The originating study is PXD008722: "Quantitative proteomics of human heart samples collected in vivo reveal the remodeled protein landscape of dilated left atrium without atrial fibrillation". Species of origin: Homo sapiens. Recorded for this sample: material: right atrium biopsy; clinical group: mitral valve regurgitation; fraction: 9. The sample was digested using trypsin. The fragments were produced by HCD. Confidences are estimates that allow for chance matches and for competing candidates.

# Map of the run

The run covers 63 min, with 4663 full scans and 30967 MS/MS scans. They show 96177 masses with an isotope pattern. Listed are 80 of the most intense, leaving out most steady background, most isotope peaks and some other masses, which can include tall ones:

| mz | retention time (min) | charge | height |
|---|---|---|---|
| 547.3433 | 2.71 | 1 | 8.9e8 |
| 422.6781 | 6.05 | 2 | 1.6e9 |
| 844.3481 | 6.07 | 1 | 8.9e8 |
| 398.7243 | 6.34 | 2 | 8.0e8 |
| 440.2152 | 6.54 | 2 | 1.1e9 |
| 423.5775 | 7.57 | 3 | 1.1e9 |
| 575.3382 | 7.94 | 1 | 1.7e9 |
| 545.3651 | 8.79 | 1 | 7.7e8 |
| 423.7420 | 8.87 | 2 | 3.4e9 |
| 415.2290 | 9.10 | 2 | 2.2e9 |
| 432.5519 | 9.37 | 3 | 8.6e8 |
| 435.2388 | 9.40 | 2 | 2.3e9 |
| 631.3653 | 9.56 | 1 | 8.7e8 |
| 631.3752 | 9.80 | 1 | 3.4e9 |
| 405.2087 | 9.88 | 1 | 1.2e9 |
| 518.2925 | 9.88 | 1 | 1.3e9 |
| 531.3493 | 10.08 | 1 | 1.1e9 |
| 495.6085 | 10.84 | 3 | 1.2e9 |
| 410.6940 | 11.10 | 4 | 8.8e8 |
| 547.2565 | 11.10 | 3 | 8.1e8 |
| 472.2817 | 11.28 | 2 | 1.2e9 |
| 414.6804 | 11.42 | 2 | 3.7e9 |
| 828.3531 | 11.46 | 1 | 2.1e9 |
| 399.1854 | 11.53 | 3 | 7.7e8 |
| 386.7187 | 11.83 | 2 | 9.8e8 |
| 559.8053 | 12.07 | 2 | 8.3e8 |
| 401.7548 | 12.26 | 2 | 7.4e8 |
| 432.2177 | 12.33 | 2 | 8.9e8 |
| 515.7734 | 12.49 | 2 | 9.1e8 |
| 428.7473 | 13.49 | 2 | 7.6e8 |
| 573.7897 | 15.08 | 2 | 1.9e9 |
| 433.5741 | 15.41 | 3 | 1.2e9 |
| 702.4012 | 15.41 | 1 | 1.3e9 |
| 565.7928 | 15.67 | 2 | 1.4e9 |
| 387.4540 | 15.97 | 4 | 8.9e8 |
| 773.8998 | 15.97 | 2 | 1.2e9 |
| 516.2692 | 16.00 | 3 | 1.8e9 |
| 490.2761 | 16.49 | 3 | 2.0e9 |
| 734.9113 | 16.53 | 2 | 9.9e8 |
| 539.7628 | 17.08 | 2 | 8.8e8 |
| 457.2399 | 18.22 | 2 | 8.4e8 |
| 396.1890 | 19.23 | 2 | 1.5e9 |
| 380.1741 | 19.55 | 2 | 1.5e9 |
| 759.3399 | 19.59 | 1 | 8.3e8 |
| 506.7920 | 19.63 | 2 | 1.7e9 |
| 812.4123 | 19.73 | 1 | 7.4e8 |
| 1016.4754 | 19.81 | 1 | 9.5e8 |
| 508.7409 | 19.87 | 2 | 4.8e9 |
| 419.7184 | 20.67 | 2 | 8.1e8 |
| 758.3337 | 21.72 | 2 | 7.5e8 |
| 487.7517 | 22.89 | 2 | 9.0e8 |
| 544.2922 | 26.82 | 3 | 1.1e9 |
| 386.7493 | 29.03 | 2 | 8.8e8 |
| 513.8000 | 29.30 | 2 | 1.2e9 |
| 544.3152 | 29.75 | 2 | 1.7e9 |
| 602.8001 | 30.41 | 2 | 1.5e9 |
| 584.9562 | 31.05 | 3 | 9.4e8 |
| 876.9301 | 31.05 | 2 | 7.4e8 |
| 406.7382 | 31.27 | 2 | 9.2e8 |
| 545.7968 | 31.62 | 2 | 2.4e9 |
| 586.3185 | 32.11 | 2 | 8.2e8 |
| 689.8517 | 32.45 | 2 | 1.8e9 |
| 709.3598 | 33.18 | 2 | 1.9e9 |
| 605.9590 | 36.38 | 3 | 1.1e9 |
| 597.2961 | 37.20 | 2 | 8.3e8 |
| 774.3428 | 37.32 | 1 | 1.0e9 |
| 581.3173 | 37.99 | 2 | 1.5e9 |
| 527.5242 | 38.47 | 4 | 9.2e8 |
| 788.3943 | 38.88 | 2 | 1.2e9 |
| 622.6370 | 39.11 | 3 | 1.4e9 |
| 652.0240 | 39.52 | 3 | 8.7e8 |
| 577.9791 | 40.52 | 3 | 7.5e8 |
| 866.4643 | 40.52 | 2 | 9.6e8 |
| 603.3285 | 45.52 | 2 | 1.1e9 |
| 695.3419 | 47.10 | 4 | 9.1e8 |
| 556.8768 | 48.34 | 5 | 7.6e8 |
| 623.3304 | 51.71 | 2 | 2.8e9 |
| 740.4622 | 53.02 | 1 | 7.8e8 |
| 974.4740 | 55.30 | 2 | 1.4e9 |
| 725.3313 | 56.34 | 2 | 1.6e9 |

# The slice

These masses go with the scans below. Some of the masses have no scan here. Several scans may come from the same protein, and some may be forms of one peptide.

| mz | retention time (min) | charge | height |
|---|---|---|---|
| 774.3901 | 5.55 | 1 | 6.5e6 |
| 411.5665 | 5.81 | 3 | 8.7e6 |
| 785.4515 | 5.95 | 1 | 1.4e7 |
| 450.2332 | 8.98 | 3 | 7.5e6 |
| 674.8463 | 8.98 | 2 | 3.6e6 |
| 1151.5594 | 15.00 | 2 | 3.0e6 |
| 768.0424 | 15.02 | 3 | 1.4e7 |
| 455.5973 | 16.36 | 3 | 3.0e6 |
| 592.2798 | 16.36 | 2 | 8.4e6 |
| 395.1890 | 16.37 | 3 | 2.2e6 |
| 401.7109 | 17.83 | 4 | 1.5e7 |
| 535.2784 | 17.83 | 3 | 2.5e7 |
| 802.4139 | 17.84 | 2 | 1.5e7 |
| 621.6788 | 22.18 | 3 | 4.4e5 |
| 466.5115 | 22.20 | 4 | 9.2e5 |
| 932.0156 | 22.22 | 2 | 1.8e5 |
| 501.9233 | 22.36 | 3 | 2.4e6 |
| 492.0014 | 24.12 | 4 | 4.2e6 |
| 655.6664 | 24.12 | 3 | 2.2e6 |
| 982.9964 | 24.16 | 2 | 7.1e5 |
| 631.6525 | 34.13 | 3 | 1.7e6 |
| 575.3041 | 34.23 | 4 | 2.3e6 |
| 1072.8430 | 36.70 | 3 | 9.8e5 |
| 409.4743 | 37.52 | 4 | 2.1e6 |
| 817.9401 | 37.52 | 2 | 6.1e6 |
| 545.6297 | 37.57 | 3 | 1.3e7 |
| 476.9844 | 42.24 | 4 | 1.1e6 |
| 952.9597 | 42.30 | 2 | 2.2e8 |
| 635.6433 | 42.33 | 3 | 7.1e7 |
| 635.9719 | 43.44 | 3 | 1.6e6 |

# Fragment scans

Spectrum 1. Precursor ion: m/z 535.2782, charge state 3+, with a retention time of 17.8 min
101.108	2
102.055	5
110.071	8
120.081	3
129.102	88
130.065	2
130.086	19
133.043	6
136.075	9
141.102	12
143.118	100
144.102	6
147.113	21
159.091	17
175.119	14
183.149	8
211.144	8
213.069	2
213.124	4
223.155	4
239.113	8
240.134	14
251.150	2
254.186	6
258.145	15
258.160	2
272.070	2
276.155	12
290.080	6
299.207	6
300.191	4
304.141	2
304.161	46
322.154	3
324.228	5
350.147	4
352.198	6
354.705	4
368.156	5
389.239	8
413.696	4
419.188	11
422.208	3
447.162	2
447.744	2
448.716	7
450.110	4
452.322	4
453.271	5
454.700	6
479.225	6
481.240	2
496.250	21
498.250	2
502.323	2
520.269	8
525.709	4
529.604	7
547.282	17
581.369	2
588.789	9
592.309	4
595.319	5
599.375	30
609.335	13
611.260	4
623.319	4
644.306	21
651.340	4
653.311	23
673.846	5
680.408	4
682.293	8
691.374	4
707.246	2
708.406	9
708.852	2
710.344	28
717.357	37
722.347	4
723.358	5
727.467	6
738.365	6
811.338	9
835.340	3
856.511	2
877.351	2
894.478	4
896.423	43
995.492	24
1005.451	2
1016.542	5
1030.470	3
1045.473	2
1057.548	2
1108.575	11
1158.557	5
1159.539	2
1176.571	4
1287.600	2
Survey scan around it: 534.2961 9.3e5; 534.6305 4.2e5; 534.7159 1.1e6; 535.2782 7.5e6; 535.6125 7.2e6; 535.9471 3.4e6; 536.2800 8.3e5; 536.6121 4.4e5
Best match: KETHIVWYKDER (0.99)
Source protein: Myomesin-1 (MYOM1, P52179)
Peak assignments:
ion	m/z
a1	101.11
imm(E)	102.06
imm(H)	110.07
imm(Y)	136.08
imm(W)	159.09
y1	175.12
b2-H2O	240.13
b2	258.15
y2	304.16
internal ETH-H2O	350.15
internal THI	352.20
b6^2	354.71
internal ETH	368.16
y3	419.19
b7^2	447.74
y6^2	448.72
b4-NH3	479.23
internal ETHI	481.24
b4	496.25
y7^2	498.25
b8-H2O^2	520.27
precursor-NH3^3	529.60
y4	547.28
b5-NH3	592.31
b5	609.34
y9^2	623.32
y10^2	673.85
a6	680.41
b6-NH3	691.37
b6	708.41
y5	710.34
y11^2	738.37
b7	894.48
y6	896.42
y7	995.49
b8	1057.55
y8	1108.58

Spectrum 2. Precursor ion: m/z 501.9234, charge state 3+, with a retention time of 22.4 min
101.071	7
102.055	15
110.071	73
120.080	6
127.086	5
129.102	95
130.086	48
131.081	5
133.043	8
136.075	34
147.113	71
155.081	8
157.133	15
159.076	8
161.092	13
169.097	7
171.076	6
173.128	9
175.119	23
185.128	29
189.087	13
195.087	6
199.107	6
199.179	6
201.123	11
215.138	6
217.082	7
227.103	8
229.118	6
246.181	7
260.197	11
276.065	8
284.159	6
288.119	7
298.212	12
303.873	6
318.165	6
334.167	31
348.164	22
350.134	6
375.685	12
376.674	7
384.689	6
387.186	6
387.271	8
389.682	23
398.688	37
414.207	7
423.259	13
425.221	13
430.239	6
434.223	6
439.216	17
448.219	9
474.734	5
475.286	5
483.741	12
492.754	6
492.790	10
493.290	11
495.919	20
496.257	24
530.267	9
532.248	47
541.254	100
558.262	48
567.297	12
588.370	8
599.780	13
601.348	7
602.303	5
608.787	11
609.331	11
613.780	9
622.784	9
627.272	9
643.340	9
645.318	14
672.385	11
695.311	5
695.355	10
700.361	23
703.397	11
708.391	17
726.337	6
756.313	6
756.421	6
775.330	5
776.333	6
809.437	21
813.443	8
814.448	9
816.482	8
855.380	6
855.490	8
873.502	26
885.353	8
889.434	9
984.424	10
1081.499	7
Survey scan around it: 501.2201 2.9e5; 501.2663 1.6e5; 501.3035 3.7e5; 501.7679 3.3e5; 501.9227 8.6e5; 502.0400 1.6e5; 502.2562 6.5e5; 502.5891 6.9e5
Best match: RAGESGHTVADYLK (0.99)
Source protein: Dual specificity tyrosine-phosphorylation-regulated kinase 1A (DYRK1A, Q13627)
Peak assignments:
ion	m/z
imm(E)	102.06
imm(H)	110.07
y1-H2O	129.10
y1-NH3	130.09
imm(Y)	136.08
y1	147.11
internal TV-CO	173.13
internal ES-CO	189.09
internal GH	195.09
internal TV	201.12
internal ES	217.08
y2	260.20
b7^2	348.16
internal ADY	350.13
internal TVAD	387.19
b8-H2O^2	389.68
b8^2	398.69
b4	414.21
y3	423.26
b9-H2O^2	439.22
b9^2	448.22
b10-H2O^2	474.73
b10^2	483.74
precursor-H2O^3	495.92
precursor-H2O^3 isotope	496.26
a6	530.27
b11-H2O^2	532.25
b11^2	541.25
b6	558.26
b12-H2O^2	613.78
b12^2	622.78
y6	708.39
y7	809.44
b11	1081.50

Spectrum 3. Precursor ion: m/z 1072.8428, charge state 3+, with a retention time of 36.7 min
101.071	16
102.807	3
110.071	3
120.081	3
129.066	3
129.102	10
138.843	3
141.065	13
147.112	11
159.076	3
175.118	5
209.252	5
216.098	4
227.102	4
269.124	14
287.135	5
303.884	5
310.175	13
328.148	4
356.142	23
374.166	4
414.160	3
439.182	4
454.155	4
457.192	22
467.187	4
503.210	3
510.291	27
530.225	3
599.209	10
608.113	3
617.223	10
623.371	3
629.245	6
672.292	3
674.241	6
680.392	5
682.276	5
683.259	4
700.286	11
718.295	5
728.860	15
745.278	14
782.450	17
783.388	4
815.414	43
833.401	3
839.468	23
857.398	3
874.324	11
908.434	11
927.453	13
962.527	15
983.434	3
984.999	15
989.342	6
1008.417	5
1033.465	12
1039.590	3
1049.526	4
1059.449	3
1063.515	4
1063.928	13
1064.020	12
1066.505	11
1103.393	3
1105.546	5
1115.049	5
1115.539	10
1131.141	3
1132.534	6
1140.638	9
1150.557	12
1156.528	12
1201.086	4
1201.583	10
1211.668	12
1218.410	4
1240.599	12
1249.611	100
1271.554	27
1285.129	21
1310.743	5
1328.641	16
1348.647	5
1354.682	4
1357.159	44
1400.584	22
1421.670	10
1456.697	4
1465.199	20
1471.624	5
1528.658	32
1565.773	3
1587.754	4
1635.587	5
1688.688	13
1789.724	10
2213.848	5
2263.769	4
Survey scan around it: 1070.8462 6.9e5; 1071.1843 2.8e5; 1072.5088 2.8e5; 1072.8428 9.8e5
Best match: GTQSEGSAPTAMEGQSEQEVATSLGPPSRTPK with an M+1 precursor (0.99)
Source protein: Alpha-protein kinase 3 (ALPK3, Q96L96)
Peak assignments:
ion	m/z
imm(Q)	101.07
y1-H2O	129.10
b2-H2O	141.07
y1	147.11
b2	159.08
internal QS	216.10
b3-H2O	269.12
b3	287.14
b4	374.17
b5	503.21
internal PTAME	530.23
b7-H2O	629.25
b8-H2O	700.29
b8	718.30
y7	782.45
y8	839.47
y19^2	985.00
y10	1039.59
y20^2	1049.53
precursor-H2O^3	1066.51
y21^2	1115.05
y11	1140.64
y22^2	1150.56
y23^2	1201.09
y23^2 isotope	1201.58
y12	1211.67
y24-H2O^2	1240.60
y24^2	1249.61
y25^2	1285.13
y13	1310.74
y26^2	1328.64
y27-NH3^2	1348.65
y27^2	1357.16
y28^2	1421.67
y29-NH3^2	1456.70
y29^2	1465.20

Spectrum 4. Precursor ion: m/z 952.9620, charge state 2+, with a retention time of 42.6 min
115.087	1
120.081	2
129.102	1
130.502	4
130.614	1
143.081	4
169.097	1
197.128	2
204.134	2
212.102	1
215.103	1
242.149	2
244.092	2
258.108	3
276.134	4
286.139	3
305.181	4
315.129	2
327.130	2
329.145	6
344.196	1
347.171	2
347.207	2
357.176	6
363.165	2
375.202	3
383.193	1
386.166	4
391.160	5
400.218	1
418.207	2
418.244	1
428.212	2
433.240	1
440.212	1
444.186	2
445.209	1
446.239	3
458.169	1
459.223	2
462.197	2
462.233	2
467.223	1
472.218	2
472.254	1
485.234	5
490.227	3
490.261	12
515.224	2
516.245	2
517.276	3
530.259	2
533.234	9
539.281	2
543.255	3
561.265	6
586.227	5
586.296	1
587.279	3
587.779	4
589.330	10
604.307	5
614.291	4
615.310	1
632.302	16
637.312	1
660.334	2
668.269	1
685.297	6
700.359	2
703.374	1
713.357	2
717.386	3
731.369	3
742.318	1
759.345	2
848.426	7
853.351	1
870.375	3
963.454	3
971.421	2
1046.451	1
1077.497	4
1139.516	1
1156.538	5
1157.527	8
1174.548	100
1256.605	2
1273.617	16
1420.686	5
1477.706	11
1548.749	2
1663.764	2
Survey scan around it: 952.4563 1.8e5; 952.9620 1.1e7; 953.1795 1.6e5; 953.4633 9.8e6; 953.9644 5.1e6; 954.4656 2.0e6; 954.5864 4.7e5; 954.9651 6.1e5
Best match: AAVDAGFVPNDMQVGQTGK (0.99)
Source protein: Electron transfer flavoprotein subunit alpha, mitochondrial (ETFA, P13804)
Peak assignments:
ion	m/z
a2	115.09
imm(F)	120.08
y1-H2O	129.10
b2	143.08
internal VP	197.13
y2	204.13
internal PN	212.10
internal VD	215.10
b3	242.15
internal DAG	244.09
internal AGF	276.13
internal AVD	286.14
y3	305.18
internal PND	327.13
internal FVP	344.20
b4	357.18
internal AGFV	375.20
internal DAGF	391.16
a5	400.22
b5	428.21
y4	433.24
internal PNDM	458.17
b6-H2O	467.22
y5-H2O	472.25
b6	485.23
y5	490.26
internal PNDMQ	586.23
y11^2	587.78
y6	589.33
a7	604.31
b7-H2O	614.29
b7	632.30
y12^2	637.31
internal PNDMQV	685.30
y7-NH3	700.36
a8	703.37
b8-H2O	713.36
y7	717.39
b8	731.37
y8	848.43
y9	963.45
y10	1077.50
y11-H2O	1156.54
y11-NH3	1157.53
y11	1174.55
y12	1273.62
y13	1420.69
y14	1477.71
y15	1548.75
y16	1663.76

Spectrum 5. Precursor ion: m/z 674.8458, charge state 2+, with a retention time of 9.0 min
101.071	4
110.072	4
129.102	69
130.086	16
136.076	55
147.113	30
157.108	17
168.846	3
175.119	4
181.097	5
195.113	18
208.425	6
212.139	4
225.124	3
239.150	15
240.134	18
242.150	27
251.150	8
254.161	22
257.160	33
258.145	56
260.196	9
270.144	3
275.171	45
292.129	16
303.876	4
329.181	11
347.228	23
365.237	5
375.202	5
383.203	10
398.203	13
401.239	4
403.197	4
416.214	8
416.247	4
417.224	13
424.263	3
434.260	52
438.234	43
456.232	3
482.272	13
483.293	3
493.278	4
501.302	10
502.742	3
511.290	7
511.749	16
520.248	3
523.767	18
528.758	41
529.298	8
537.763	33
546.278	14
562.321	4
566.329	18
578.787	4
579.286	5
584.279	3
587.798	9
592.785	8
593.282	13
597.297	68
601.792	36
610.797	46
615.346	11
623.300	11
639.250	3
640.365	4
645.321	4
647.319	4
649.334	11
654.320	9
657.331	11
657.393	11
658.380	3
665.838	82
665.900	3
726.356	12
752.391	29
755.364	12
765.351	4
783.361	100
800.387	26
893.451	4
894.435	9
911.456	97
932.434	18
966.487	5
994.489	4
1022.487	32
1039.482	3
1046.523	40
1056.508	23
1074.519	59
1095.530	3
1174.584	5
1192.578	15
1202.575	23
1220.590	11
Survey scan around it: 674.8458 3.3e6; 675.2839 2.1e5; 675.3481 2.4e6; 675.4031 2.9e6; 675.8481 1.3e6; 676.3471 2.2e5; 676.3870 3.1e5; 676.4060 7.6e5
Best match: RPEVDGEKYQK (0.99)
Source protein: Small ribosomal subunit protein bS1m (MRPS28, Q9Y2Q9)
Peak assignments:
ion	m/z
imm(Q)	101.07
y1-H2O	129.10
y1-NH3	130.09
imm(Y)	136.08
y1	147.11
b2	254.16
y2-H2O	257.16
y2-NH3	258.15
y2	275.17
internal YQ	292.13
b3	383.20
y3	438.23
b8^2	456.23
b4	482.27
b9-H2O^2	528.76
b9^2	537.76
y4	566.33
b5-H2O	579.29
b10-H2O^2	592.79
b10-NH3^2	593.28
b5	597.30
b10^2	601.79
b6	654.32
precursor-H2O^2	665.84
y6	752.39
a7	755.36
b7-H2O	765.35
b7	783.36
b8-H2O	893.45
b8-NH3	894.44
b8	911.46
y8	966.49
a9	1046.52
b9-H2O	1056.51
b9	1074.52
y9	1095.53
a10	1174.58
y10	1192.58
b10	1202.58

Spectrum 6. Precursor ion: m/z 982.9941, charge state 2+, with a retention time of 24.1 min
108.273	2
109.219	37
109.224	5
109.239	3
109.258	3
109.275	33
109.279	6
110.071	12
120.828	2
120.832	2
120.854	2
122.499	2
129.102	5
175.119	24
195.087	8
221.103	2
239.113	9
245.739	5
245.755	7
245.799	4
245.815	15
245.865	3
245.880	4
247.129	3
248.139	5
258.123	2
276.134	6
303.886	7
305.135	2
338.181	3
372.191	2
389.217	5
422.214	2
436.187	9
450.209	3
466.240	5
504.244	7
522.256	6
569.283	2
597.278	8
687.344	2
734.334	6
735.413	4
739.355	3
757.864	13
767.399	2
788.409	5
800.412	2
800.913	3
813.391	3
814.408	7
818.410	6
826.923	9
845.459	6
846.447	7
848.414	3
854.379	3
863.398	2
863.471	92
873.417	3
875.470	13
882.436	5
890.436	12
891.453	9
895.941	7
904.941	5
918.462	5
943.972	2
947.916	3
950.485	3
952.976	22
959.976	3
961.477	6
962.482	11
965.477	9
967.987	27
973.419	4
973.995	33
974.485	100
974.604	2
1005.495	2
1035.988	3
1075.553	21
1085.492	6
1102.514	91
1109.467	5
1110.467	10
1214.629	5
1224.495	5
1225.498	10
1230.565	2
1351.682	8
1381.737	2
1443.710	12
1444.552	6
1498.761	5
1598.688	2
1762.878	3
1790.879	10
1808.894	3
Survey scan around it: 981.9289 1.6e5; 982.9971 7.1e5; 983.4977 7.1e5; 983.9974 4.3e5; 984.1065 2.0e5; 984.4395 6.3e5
Best match: SPQHFHRPDQGINIYR (0.99)
Source protein: a variant or close relative of Actin-binding LIM protein 1 (ABLIM1, O14639)
Peak assignments:
ion	m/z
imm(H)	110.07
y1	175.12
y2	338.18
a4	422.21
b4	450.21
a5	569.28
b5	597.28
b6	734.33
y6	735.41
b13^2	757.86
b14^2	814.41
y13-NH3^2	818.41
y13^2	826.92
y7-NH3	846.45
y7	863.47
b7-NH3	873.42
y14-NH3^2	882.44
b7	890.44
b15^2	895.94
y8-NH3	961.48
precursor-H2O^2	974.00
precursor-NH3^2	974.49
y9	1075.55
b9-NH3	1085.49
b9	1102.51
y10-NH3	1214.63
b10	1230.57
y11-NH3	1351.68
y12-NH3	1498.76
y14-H2O	1762.88
b15	1790.88

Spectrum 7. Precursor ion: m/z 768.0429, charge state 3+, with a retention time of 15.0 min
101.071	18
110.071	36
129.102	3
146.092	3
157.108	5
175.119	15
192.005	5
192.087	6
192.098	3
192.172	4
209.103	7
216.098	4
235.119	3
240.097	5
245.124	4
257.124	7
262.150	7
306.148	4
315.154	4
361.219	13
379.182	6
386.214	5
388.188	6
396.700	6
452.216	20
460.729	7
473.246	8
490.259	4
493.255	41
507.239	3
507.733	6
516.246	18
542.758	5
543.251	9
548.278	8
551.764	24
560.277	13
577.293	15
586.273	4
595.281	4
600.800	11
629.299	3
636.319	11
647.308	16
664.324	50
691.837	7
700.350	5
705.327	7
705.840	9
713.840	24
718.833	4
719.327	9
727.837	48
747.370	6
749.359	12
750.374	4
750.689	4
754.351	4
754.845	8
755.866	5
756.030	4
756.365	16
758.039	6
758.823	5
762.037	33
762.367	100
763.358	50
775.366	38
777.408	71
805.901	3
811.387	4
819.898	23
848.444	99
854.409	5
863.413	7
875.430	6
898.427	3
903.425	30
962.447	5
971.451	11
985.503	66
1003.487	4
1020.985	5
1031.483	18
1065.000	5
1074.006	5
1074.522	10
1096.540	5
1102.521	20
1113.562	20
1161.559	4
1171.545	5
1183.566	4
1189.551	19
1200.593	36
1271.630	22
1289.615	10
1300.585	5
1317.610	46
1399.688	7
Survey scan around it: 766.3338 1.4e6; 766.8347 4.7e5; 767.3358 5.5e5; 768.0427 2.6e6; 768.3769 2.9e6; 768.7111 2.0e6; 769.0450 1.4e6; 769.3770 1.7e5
Best match: RASASSSQQQASQHALSSEVSR (0.99)
Source protein: Myomesin-1 (MYOM1, P52179)
Peak assignments:
ion	m/z
imm(Q)	101.07
imm(H)	110.07
y1-H2O	157.11
y1	175.12
internal HA	209.10
internal SQ	216.10
y2-NH3	245.12
internal QQ	257.12
y2	262.15
b7-H2O^2	315.15
y3	361.22
b8-H2O^2	379.18
b4	386.21
b8^2	388.19
b9^2	452.22
b5	473.25
y4	490.26
y9^2	493.26
b10-H2O^2	507.24
b10-NH3^2	507.73
b10^2	516.25
b11-H2O^2	542.76
b6-NH3	543.25
y10-H2O^2	548.28
b11^2	551.76
b6	560.28
y5	577.29
b12-H2O^2	586.27
b12^2	595.28
y11^2	600.80
b7-H2O	629.30
y12^2	636.32
b7	647.31
y6	664.32
y13-NH3^2	691.84
y13^2	700.35
b14-H2O^2	718.83
b14-NH3^2	719.33
b14^2	727.84
a8	747.37
b15-H2O^2	754.35
b15-NH3^2	754.85
y14-NH3^2	755.87
precursor-H2O^3	762.04
precursor-NH3^3	762.37
b15^2	763.36
b8	775.37
y7	777.41
b16-NH3^2	811.39
b16^2	819.90
y8	848.44
b17-H2O^2	854.41
b17^2	863.41
a9	875.43
b9	903.43
b19-H2O^2	962.45
b19^2	971.45
y9	985.50
a10	1003.49
b20^2	1020.99
b10	1031.48
y21-NH3^2	1065.00
a11	1074.52
y10-NH3	1096.54
b11	1102.52
y10	1113.56
a12	1161.56
b12-H2O	1171.55
y11-NH3	1183.57
b12	1189.55
y11	1200.59
y12	1271.63
a13	1289.62
b13-NH3	1300.59
b13	1317.61
y13	1399.69

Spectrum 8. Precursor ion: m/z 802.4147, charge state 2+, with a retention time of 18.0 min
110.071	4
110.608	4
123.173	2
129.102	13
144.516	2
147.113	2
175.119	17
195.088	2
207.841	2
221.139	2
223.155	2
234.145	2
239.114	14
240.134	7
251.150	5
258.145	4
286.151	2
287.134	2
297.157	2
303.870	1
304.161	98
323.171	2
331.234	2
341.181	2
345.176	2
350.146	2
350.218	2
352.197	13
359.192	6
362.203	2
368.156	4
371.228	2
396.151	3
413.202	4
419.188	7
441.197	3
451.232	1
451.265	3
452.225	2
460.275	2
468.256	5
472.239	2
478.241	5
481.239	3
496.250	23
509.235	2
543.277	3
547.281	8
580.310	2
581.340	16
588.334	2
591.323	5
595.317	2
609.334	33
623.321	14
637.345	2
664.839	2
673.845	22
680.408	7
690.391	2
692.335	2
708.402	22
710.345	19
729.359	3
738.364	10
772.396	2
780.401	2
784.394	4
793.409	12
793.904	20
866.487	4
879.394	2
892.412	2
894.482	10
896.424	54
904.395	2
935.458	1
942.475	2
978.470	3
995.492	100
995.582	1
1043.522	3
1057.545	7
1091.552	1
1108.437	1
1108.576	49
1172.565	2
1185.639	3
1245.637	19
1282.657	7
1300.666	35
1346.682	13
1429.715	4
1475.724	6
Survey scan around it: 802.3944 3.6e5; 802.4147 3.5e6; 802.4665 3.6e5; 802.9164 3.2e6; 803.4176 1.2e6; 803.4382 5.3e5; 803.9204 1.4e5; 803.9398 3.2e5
Same neutral mass as scan 1, in a different charge state and at about the same time. The peaks in common include that scan's y4, y5, y6, y7, y8, y9^2, y10^2 and y11^2.
Best match: KETHIVWYKDER (0.99)
Source protein: Myomesin-1 (MYOM1, P52179)
Peak assignments:
ion	m/z
imm(H)	110.07
y1	175.12
internal HI-CO	223.16
internal TH	239.11
b2-H2O	240.13
internal HI	251.15
b2	258.15
y2-H2O	286.15
y2-NH3	287.13
y2	304.16
b3-H2O	341.18
internal ETH-H2O	350.15
internal HIV	350.22
internal THI	352.20
b3	359.19
internal ETH	368.16
y3	419.19
internal THIV	451.27
a4	468.26
b4-H2O	478.24
internal ETHI	481.24
b4	496.25
y4	547.28
a5	581.34
b5-H2O	591.32
b5	609.33
y9^2	623.32
y10-H2O^2	664.84
y10^2	673.85
a6	680.41
b6-H2O	690.39
y5-H2O	692.34
b6	708.40
y5	710.35
y11-H2O^2	729.36
y11^2	738.36
precursor-H2O^2	793.41
precursor-NH3^2	793.90
a7	866.49
y6-NH3	879.39
b7	894.48
y6	896.42
y7-NH3	978.47
y7	995.49
b8	1057.55
y8-NH3	1091.55
y8	1108.58
b9	1185.64
y9	1245.64
b10-H2O	1282.66
b10	1300.67
y10	1346.68
b11	1429.72
y11	1475.72

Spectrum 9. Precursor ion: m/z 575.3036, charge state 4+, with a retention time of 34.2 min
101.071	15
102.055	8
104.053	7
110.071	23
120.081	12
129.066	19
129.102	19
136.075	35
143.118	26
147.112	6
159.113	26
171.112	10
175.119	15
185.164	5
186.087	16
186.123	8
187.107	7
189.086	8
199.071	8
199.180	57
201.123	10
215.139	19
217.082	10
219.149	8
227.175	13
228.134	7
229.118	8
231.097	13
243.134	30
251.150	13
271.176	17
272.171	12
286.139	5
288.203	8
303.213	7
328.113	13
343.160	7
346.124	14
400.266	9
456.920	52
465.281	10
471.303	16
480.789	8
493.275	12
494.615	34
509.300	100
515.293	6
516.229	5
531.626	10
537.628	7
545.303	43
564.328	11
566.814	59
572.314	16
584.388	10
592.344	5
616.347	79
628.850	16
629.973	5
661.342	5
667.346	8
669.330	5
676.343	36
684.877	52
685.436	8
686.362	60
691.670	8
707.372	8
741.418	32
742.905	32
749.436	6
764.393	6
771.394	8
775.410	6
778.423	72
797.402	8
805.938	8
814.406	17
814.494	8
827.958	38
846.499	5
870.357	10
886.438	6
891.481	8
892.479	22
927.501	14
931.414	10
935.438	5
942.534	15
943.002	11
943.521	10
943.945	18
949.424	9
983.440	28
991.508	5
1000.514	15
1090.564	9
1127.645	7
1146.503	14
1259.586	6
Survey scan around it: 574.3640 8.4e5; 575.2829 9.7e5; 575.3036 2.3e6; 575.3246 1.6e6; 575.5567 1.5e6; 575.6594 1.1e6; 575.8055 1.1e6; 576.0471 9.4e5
Best match: AGGLDTEVALDEGKQETLAKPR (0.99)
Source protein: Alpha-protein kinase 3 (ALPK3, Q96L96)
Peak assignments:
ion	m/z
a2	101.07
imm(E)	102.06
b2	129.07
y1	175.12
b3	186.09
internal GGL	228.13
y2	272.17
internal GLD	286.14
internal DTE-H2O	328.11
internal GGLD	343.16
internal DTE	346.12
y3	400.27
y4	471.30
y10^2	564.33
y5	584.39
y11^2	628.85
y18^3	667.35
b20^3	676.34
y6	685.44
y12^2	686.36
y13^2	742.91
y14^2	778.42
y15^2	827.96
y16^2	892.48
y8	942.53
y17^2	943.00
y18-H2O^2	991.51
y18^2	1000.51
y10	1127.65
Likely also present: LELHVDGPPPRPQLR (3+, m/z 575.33): b2 243.13, y2 288.20, b4 493.28, b5 592.34, b6 707.37, b7 764.39

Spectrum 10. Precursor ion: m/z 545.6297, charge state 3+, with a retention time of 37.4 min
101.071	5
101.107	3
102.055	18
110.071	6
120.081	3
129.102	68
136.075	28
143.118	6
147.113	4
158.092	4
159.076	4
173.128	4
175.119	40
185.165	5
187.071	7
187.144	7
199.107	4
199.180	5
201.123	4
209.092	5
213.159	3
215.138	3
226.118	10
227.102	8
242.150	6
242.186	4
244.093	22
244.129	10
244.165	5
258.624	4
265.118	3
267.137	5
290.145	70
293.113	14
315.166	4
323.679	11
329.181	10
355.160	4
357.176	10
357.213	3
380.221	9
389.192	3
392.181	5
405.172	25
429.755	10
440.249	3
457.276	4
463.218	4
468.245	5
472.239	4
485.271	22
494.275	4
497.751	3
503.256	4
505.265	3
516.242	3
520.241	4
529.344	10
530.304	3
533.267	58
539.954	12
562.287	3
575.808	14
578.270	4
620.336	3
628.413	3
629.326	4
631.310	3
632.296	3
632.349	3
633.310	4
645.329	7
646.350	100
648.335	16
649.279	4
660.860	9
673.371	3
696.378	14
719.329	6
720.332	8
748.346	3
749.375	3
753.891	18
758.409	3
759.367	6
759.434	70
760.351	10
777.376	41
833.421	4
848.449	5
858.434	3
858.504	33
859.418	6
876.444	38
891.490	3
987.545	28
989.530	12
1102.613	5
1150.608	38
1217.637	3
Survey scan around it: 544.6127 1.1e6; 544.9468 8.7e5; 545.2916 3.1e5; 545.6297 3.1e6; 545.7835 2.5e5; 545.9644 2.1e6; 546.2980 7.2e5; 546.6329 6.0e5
Best match: KDAGIYEVILKDDR (0.99)
Source protein: Myomesin-1 (MYOM1, P52179)
Peak assignments:
ion	m/z
a1	101.11
imm(E)	102.06
imm(Y)	136.08
y1-NH3	158.09
internal DA-CO	159.08
y1	175.12
internal VI-CO	185.17
internal DA	187.07
internal VI	213.16
b2-H2O	226.12
b2-NH3	227.10
internal AGI	242.15
internal LK	242.19
internal DAG	244.09
b2	244.13
y4-NH3^2	258.62
internal YE-CO	265.12
y4^2	267.14
y2	290.15
internal YE	293.11
b3	315.17
y5^2	323.68
b4-NH3	355.16
internal DAGI	357.18
internal LKD	357.21
y6^2	380.22
b7^2	389.19
internal YEV	392.18
y3	405.17
y7^2	429.76
a5	457.28
internal GIYE	463.22
b5-NH3	468.25
internal LKDD	472.24
b5	485.27
y8^2	494.28
internal IYEV	505.27
y4-NH3	516.24
y4	533.27
precursor-NH3^3	539.95
y9^2	575.81
a6	620.34
y5-NH3	629.33
b6-NH3	631.31
y10^2	632.35
y5	646.35
b6	648.34
y11^2	660.86
b12^2	673.37
y12^2	696.38
y13^2	753.89
b7-H2O	759.37
y6	759.43
b7-NH3	760.35
b7	777.38
a8	848.45
b8-H2O	858.43
y7	858.50
b8-NH3	859.42
b8	876.44
y8	987.55
b9	989.53
b10	1102.61
y9	1150.61

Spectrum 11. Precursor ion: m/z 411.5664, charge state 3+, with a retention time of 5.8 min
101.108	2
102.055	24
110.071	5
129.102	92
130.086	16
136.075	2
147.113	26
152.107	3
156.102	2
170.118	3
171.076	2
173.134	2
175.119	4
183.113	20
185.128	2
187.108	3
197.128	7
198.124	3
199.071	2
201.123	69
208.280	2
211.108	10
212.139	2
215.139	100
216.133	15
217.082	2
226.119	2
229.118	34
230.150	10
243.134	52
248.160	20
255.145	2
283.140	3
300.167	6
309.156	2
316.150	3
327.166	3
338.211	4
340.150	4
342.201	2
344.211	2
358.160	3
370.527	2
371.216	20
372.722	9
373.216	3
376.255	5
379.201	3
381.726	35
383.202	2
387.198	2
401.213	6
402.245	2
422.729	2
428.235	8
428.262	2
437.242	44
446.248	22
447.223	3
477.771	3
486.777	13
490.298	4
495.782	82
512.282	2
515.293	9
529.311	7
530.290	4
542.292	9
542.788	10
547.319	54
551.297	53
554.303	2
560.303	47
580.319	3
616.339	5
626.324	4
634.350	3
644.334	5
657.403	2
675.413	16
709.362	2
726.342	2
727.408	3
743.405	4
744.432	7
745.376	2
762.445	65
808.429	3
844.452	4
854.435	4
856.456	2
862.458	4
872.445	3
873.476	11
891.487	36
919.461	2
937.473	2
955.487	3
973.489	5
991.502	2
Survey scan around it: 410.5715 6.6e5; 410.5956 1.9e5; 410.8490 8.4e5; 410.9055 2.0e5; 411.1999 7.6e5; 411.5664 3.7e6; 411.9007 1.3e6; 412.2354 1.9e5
Best match: LEVESKGNKTK (0.99)
Source protein: Myomesin-1 (MYOM1, P52179)
Peak assignments:
ion	m/z
imm(K)	101.11
imm(E)	102.06
y1-H2O	129.10
y1-NH3	130.09
y1	147.11
internal SK-H2O	198.12
internal ES-H2O	199.07
internal EV-CO	201.12
internal EV-H2O	211.11
a2	215.14
internal SK	216.13
internal ES	217.08
internal EV	229.12
y2-H2O	230.15
b2	243.13
y2	248.16
internal KGN	300.17
internal VES	316.15
y6^2	338.21
internal EVE-H2O	340.15
b3	342.20
internal EVE	358.16
y7-H2O^2	372.72
y7-NH3^2	373.22
y3	376.26
y7^2	381.73
internal SKGN	387.20
internal GNKT	401.21
internal KGNK	428.26
y8-H2O^2	437.24
y8^2	446.25
y9-H2O^2	486.78
y4	490.30
y9^2	495.78
y5-H2O	529.31
y5-NH3	530.29
y5	547.32
y10-H2O^2	551.30
y10^2	560.30
y6-H2O	657.40
y6	675.41
y7-H2O	744.43
y7	762.45
y8-H2O	873.48
y8	891.49

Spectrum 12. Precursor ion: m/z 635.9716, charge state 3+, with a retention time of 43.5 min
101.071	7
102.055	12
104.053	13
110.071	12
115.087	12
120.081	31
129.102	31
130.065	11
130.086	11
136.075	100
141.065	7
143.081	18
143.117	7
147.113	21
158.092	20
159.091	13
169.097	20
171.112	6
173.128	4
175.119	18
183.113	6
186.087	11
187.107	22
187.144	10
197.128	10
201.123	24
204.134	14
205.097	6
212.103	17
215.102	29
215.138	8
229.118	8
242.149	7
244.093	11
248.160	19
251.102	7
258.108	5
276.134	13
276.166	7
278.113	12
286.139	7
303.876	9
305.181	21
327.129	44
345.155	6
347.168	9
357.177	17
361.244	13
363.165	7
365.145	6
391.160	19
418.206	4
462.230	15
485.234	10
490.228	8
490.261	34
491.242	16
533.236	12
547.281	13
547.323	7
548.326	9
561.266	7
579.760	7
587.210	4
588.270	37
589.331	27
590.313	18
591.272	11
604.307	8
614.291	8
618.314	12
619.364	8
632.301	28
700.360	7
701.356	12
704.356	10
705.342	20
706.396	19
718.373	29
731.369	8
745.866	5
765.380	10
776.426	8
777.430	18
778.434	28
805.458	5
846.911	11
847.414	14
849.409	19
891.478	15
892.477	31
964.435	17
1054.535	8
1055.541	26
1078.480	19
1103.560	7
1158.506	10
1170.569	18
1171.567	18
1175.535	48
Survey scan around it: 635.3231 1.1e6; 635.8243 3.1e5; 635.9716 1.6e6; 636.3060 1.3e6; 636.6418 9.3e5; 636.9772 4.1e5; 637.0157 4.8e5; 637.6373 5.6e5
Compared with scan 4, the neutral mass is about 0.98 Da heavier. Recurring here: that scan's b2, b3, b4, b6, b7, b8, y2 and y3. Moved by the same mass: that scan's y5 to 491.24, y6 to 590.31, y7 to 718.37, y8 to 849.41, y9 to 964.44.
Best match: AAVDAGFVPNDMQVGQ[+0.9840]TGK (0.50) / AAVDAGFVPNDMQ[+0.9840]VGQTGK (0.45)
Positional isomers that this scan does not fully resolve.
Source protein: Electron transfer flavoprotein subunit alpha, mitochondrial (ETFA, P13804)
Peak assignments for the first candidate:
ion	m/z
imm(Q)	101.07
imm(M)	104.05
a2	115.09
imm(F)	120.08
y1-H2O	129.10
y1-NH3	130.09
b2	143.08
y1	147.11
y2-NH3	187.11
y2	204.13
b3	242.15
internal DAG	244.09
internal AGF	276.13
internal AVD	286.14
y3	305.18
internal PND	327.13
b4	357.18
internal DAGF	391.16
b6	485.23
y5	491.24
y11-NH3^2	579.76
y11^2	588.27
y6	590.31
a7	604.31
b7-H2O	614.29
b7	632.30
y7-H2O	700.36
y7	718.37
b8	731.37
y8	849.41
y9	964.44
y10	1078.48
y11-NH3	1158.51
y11	1175.54

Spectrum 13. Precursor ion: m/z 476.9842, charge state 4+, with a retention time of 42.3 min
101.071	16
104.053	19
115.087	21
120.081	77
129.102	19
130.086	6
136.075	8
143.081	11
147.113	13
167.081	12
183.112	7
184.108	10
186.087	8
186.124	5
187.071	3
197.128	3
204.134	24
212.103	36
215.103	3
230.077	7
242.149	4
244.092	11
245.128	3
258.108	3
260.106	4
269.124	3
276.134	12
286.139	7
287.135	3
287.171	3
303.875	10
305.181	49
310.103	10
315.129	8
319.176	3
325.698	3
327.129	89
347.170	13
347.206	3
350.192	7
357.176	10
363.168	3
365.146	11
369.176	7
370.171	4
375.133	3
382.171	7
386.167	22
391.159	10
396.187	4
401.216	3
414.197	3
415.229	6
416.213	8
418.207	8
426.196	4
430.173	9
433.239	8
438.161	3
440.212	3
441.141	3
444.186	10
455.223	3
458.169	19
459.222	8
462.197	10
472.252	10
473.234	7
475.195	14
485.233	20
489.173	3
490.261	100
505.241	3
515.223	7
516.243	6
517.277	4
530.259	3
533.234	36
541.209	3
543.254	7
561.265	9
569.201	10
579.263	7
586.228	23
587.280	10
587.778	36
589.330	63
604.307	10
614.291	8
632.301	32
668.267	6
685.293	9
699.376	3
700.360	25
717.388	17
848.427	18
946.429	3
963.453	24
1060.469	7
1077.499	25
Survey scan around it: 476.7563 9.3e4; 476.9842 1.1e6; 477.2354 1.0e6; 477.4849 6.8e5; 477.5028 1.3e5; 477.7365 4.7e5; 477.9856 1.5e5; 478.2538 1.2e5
The same neutral mass as scan 4, in a different charge state and at about the same time. The peaks in common include scan 4's y4, y5, y6, y7, y8, y9, y10 and y11^2.
Best match: AAVDAGFVPNDMQVGQTGK (0.98)
Source protein: Electron transfer flavoprotein subunit alpha, mitochondrial (ETFA, P13804)
Peak assignments:
ion	m/z
imm(Q)	101.07
imm(M)	104.05
a2	115.09
imm(F)	120.08
y1-H2O	129.10
y1-NH3	130.09
b2	143.08
y1	147.11
internal PN-CO	184.11
internal GQ	186.09
y2-H2O	186.12
internal DA	187.07
internal VP	197.13
y2	204.13
internal PN	212.10
internal VD	215.10
internal ND	230.08
b3	242.15
internal DAG	244.09
internal MQ	260.11
internal GQT-H2O	269.12
internal AGF	276.13
internal AVD	286.14
internal GQT	287.14
y3-H2O	287.17
y3	305.18
internal PND	327.13
y7-H2O^2	350.19
b4	357.18
internal DMQ	375.13
internal DAGF	391.16
internal GFVP	401.22
y4-H2O	415.23
y4-NH3	416.21
internal VPND	426.20
y4	433.24
internal PNDM	458.17
y18^4	459.22
y5-H2O	472.25
y5-NH3	473.23
b6	485.23
internal NDMQ	489.17
y5	490.26
y11-NH3^2	579.26
internal PNDMQ	586.23
y11^2	587.78
y6	589.33
a7	604.31
b7-H2O	614.29
b7	632.30
internal PNDMQV	685.29
y7-H2O	699.38
y7-NH3	700.36
y7	717.39
y8	848.43
y9-NH3	946.43
y9	963.45
y10-NH3	1060.47
y10	1077.50

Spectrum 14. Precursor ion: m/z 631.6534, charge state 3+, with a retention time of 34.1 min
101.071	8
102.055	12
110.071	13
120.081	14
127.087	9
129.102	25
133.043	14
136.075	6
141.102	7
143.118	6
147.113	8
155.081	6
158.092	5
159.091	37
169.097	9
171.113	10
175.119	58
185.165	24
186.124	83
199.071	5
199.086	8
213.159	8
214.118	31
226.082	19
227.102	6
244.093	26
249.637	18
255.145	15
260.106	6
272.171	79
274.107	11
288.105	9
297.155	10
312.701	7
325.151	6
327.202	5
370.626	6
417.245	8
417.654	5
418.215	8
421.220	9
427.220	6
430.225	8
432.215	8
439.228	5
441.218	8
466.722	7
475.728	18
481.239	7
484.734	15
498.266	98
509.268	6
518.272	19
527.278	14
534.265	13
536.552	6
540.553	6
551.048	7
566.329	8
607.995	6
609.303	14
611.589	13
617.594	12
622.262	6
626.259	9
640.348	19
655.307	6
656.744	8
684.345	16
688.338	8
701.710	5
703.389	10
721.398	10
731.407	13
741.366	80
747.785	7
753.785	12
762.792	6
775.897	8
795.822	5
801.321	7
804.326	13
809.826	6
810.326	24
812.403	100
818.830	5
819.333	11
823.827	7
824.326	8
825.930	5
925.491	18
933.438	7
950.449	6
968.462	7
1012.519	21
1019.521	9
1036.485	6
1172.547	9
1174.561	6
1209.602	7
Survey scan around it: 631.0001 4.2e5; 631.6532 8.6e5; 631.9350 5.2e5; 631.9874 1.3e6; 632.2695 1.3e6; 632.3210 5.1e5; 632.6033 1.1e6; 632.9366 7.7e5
Best match: ENVKLHC[+57.0215]SIAGWPEPR (0.99)
Source protein: Myomesin-1 (MYOM1, P52179)
Peak assignments:
ion	m/z
a1	102.06
imm(H)	110.07
imm(C(cam))	133.04
y1-NH3	158.09
imm(W)	159.09
y1	175.12
internal NV-CO	186.12
internal NV	214.12
b2-H2O	226.08
internal PE	227.10
b2	244.09
y4^2	249.64
y2-NH3	255.15
y2	272.17
b3-H2O	325.15
b7-H2O^2	432.22
b7^2	441.22
b8-H2O^2	475.73
y4-NH3	481.24
b8^2	484.73
y4	498.27
b5-H2O	566.33
y11^2	655.31
y5	684.35
b6-H2O	703.39
b6	721.40
y6	741.37
y13^2	775.90
y7	812.40
y8	925.49
b8-H2O	950.45
b8	968.46
y9	1012.52
y10	1172.55
b11	1209.60

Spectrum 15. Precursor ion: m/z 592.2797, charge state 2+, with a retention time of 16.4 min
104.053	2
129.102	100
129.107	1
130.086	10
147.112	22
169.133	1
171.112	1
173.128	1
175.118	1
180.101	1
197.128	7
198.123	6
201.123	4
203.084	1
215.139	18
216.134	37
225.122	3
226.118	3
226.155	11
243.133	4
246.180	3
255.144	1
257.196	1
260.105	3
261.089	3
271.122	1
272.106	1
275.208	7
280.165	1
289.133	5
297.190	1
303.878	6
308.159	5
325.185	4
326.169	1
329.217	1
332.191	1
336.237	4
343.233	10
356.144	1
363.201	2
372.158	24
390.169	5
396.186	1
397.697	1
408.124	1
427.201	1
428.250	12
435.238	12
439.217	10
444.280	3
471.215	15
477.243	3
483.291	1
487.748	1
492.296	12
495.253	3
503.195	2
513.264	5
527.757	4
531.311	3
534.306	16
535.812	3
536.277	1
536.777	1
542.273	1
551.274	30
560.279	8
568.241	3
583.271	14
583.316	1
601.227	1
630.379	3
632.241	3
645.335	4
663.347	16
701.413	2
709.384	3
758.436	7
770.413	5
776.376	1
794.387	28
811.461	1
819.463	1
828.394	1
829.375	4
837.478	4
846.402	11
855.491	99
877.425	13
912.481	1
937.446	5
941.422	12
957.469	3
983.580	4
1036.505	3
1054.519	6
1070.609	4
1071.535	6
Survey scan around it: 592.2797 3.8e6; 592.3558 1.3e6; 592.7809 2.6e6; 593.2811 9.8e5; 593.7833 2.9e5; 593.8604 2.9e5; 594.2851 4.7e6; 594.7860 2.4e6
Best match: ELM[+15.9949]MEVC[+57.0215]KK (0.99)
Source protein: Myomesin-1 (MYOM1, P52179)
Peak assignments:
ion	m/z
imm(M)	104.05
y1-H2O	129.10
y1-NH3	130.09
y1	147.11
a2	215.14
b2-H2O	225.12
b2	243.13
y2-H2O	257.20
y2	275.21
b3-CH4SO	326.17
b3-H2O	372.16
b3	390.17
y6^2	397.70
internal M[+15.9949]ME	408.12
y3	435.24
y7-CH4SO^2	439.22
y7^2	471.22
b4-H2O	503.20
y8^2	527.76
y4	534.31
precursor-CH4SO^2	560.28
precursor-H2O^2	583.27
b5-H2O	632.24
y5-H2O	645.34
y5	663.35
y6-H2O	776.38
y6	794.39
y7-CH4SO	877.43
y7	941.42
y8-H2O	1036.51

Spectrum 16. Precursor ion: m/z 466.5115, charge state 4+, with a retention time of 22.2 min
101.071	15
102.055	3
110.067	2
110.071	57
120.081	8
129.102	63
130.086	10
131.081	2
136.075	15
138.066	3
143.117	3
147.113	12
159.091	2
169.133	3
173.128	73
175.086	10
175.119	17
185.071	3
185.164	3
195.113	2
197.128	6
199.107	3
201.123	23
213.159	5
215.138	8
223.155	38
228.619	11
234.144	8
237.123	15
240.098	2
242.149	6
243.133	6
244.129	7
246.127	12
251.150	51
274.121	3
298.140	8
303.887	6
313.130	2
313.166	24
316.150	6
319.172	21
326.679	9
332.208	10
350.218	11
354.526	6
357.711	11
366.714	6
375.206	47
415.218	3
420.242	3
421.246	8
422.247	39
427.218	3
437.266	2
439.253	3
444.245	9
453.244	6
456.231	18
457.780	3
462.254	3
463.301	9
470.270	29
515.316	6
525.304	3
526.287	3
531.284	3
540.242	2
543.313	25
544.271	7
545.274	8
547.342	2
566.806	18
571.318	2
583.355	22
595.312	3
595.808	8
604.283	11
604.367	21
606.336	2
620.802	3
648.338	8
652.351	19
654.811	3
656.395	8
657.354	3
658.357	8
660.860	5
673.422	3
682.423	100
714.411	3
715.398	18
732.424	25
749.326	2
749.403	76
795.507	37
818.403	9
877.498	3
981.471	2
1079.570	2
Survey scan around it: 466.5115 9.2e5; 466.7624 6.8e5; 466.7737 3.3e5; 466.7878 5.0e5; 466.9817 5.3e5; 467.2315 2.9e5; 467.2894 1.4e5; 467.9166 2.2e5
Best match: KDSLVLQW[+15.9949]KPPVHSGR (0.90)
Source protein: Myomesin-1 (MYOM1, P52179)
Peak assignments:
ion	m/z
imm(Q)	101.07
imm(H)	110.07
imm(W)	159.09
y1	175.12
y4^2	228.62
b2	244.13
internal DSL-H2O	298.14
internal DSL	316.15
y3	319.17
y6^2	326.68
y7^2	375.21
internal DSLV	415.22
b4-NH3	427.22
y8^2	439.25
b4	444.25
y4	456.23
precursor-NH3^4	462.25
a5	515.32
b5-H2O	525.30
b5-NH3	526.29
y9-H2O^2	531.28
b5	543.31
y10-H2O^2	595.31
y10-NH3^2	595.81
b10^2	606.34
y6	652.35
b6	656.40
y11^2	660.86
y7	749.40
y8	877.50
y9	1079.57

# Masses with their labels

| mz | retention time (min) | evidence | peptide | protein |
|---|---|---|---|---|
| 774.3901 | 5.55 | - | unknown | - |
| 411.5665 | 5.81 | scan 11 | LEVESKGNKTK | MYOM1 |
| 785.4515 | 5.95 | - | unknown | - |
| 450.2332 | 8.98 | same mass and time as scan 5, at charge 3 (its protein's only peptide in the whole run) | RPEVDGEKYQK | MRPS28 (rests on one peptide) |
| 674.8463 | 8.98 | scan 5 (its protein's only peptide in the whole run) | RPEVDGEKYQK | MRPS28 (rests on one peptide) |
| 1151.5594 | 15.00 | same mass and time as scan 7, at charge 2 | RASASSSQQQASQHALSSEVSR | MYOM1 |
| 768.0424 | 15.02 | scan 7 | RASASSSQQQASQHALSSEVSR | MYOM1 |
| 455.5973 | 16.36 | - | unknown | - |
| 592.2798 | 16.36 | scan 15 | ELM[+15.9949]MEVC[+57.0215]KK | MYOM1 |
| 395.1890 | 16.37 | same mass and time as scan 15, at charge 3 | ELM[+15.9949]MEVC[+57.0215]KK | MYOM1 |
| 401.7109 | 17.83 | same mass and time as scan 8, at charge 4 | KETHIVWYKDER | MYOM1 |
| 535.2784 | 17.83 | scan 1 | KETHIVWYKDER | MYOM1 |
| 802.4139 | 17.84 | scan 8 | KETHIVWYKDER | MYOM1 |
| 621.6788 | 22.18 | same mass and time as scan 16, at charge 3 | KDSLVLQW[+15.9949]KPPVHSGR | MYOM1 |
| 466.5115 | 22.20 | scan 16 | KDSLVLQW[+15.9949]KPPVHSGR | MYOM1 |
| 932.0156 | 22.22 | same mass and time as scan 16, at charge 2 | KDSLVLQW[+15.9949]KPPVHSGR | MYOM1 |
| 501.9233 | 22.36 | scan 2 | RAGESGHTVADYLK | DYRK1A |
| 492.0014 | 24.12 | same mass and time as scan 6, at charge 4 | SPQHFHRPDQGINIYR | a variant or close relative of ABLIM1 |
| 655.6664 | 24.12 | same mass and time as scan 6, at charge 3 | SPQHFHRPDQGINIYR | a variant or close relative of ABLIM1 |
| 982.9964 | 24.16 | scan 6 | SPQHFHRPDQGINIYR | a variant or close relative of ABLIM1 |
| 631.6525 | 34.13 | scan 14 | ENVKLHC[+57.0215]SIAGWPEPR | MYOM1 |
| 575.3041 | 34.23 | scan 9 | AGGLDTEVALDEGKQETLAKPR | ALPK3 |
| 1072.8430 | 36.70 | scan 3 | GTQSEGSAPTAMEGQSEQEVATSLGPPSRTPK with an M+1 precursor | ALPK3 |
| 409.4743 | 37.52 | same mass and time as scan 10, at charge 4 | KDAGIYEVILKDDR | MYOM1 |
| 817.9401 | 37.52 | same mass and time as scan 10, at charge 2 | KDAGIYEVILKDDR | MYOM1 |
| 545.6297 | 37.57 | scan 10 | KDAGIYEVILKDDR | MYOM1 |
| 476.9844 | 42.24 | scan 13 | AAVDAGFVPNDMQVGQTGK | ETFA |
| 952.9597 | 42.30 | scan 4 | AAVDAGFVPNDMQVGQTGK | ETFA |
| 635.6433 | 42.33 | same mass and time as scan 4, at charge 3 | AAVDAGFVPNDMQVGQTGK | ETFA |
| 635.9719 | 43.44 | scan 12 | AAVDAGFVPNDMQVGQ[+0.9840]TGK (site uncertain) | ETFA |

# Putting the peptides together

- Scans 1, 7, 8, 10, 11, 14, 15 and 16: 7 peptides of Myomesin-1 (MYOM1, P52179). These scans cover residues 63-84, 292-307, 1052-1067, 1184-1194, 1385-1396, 1421-1434 and 1450-1458 of its 1685 residues.
- Scans 3 and 9: 2 peptides of Alpha-protein kinase 3 (ALPK3, Q96L96). These scans cover residues 709-740 and 1244-1265 of its 1705 residues.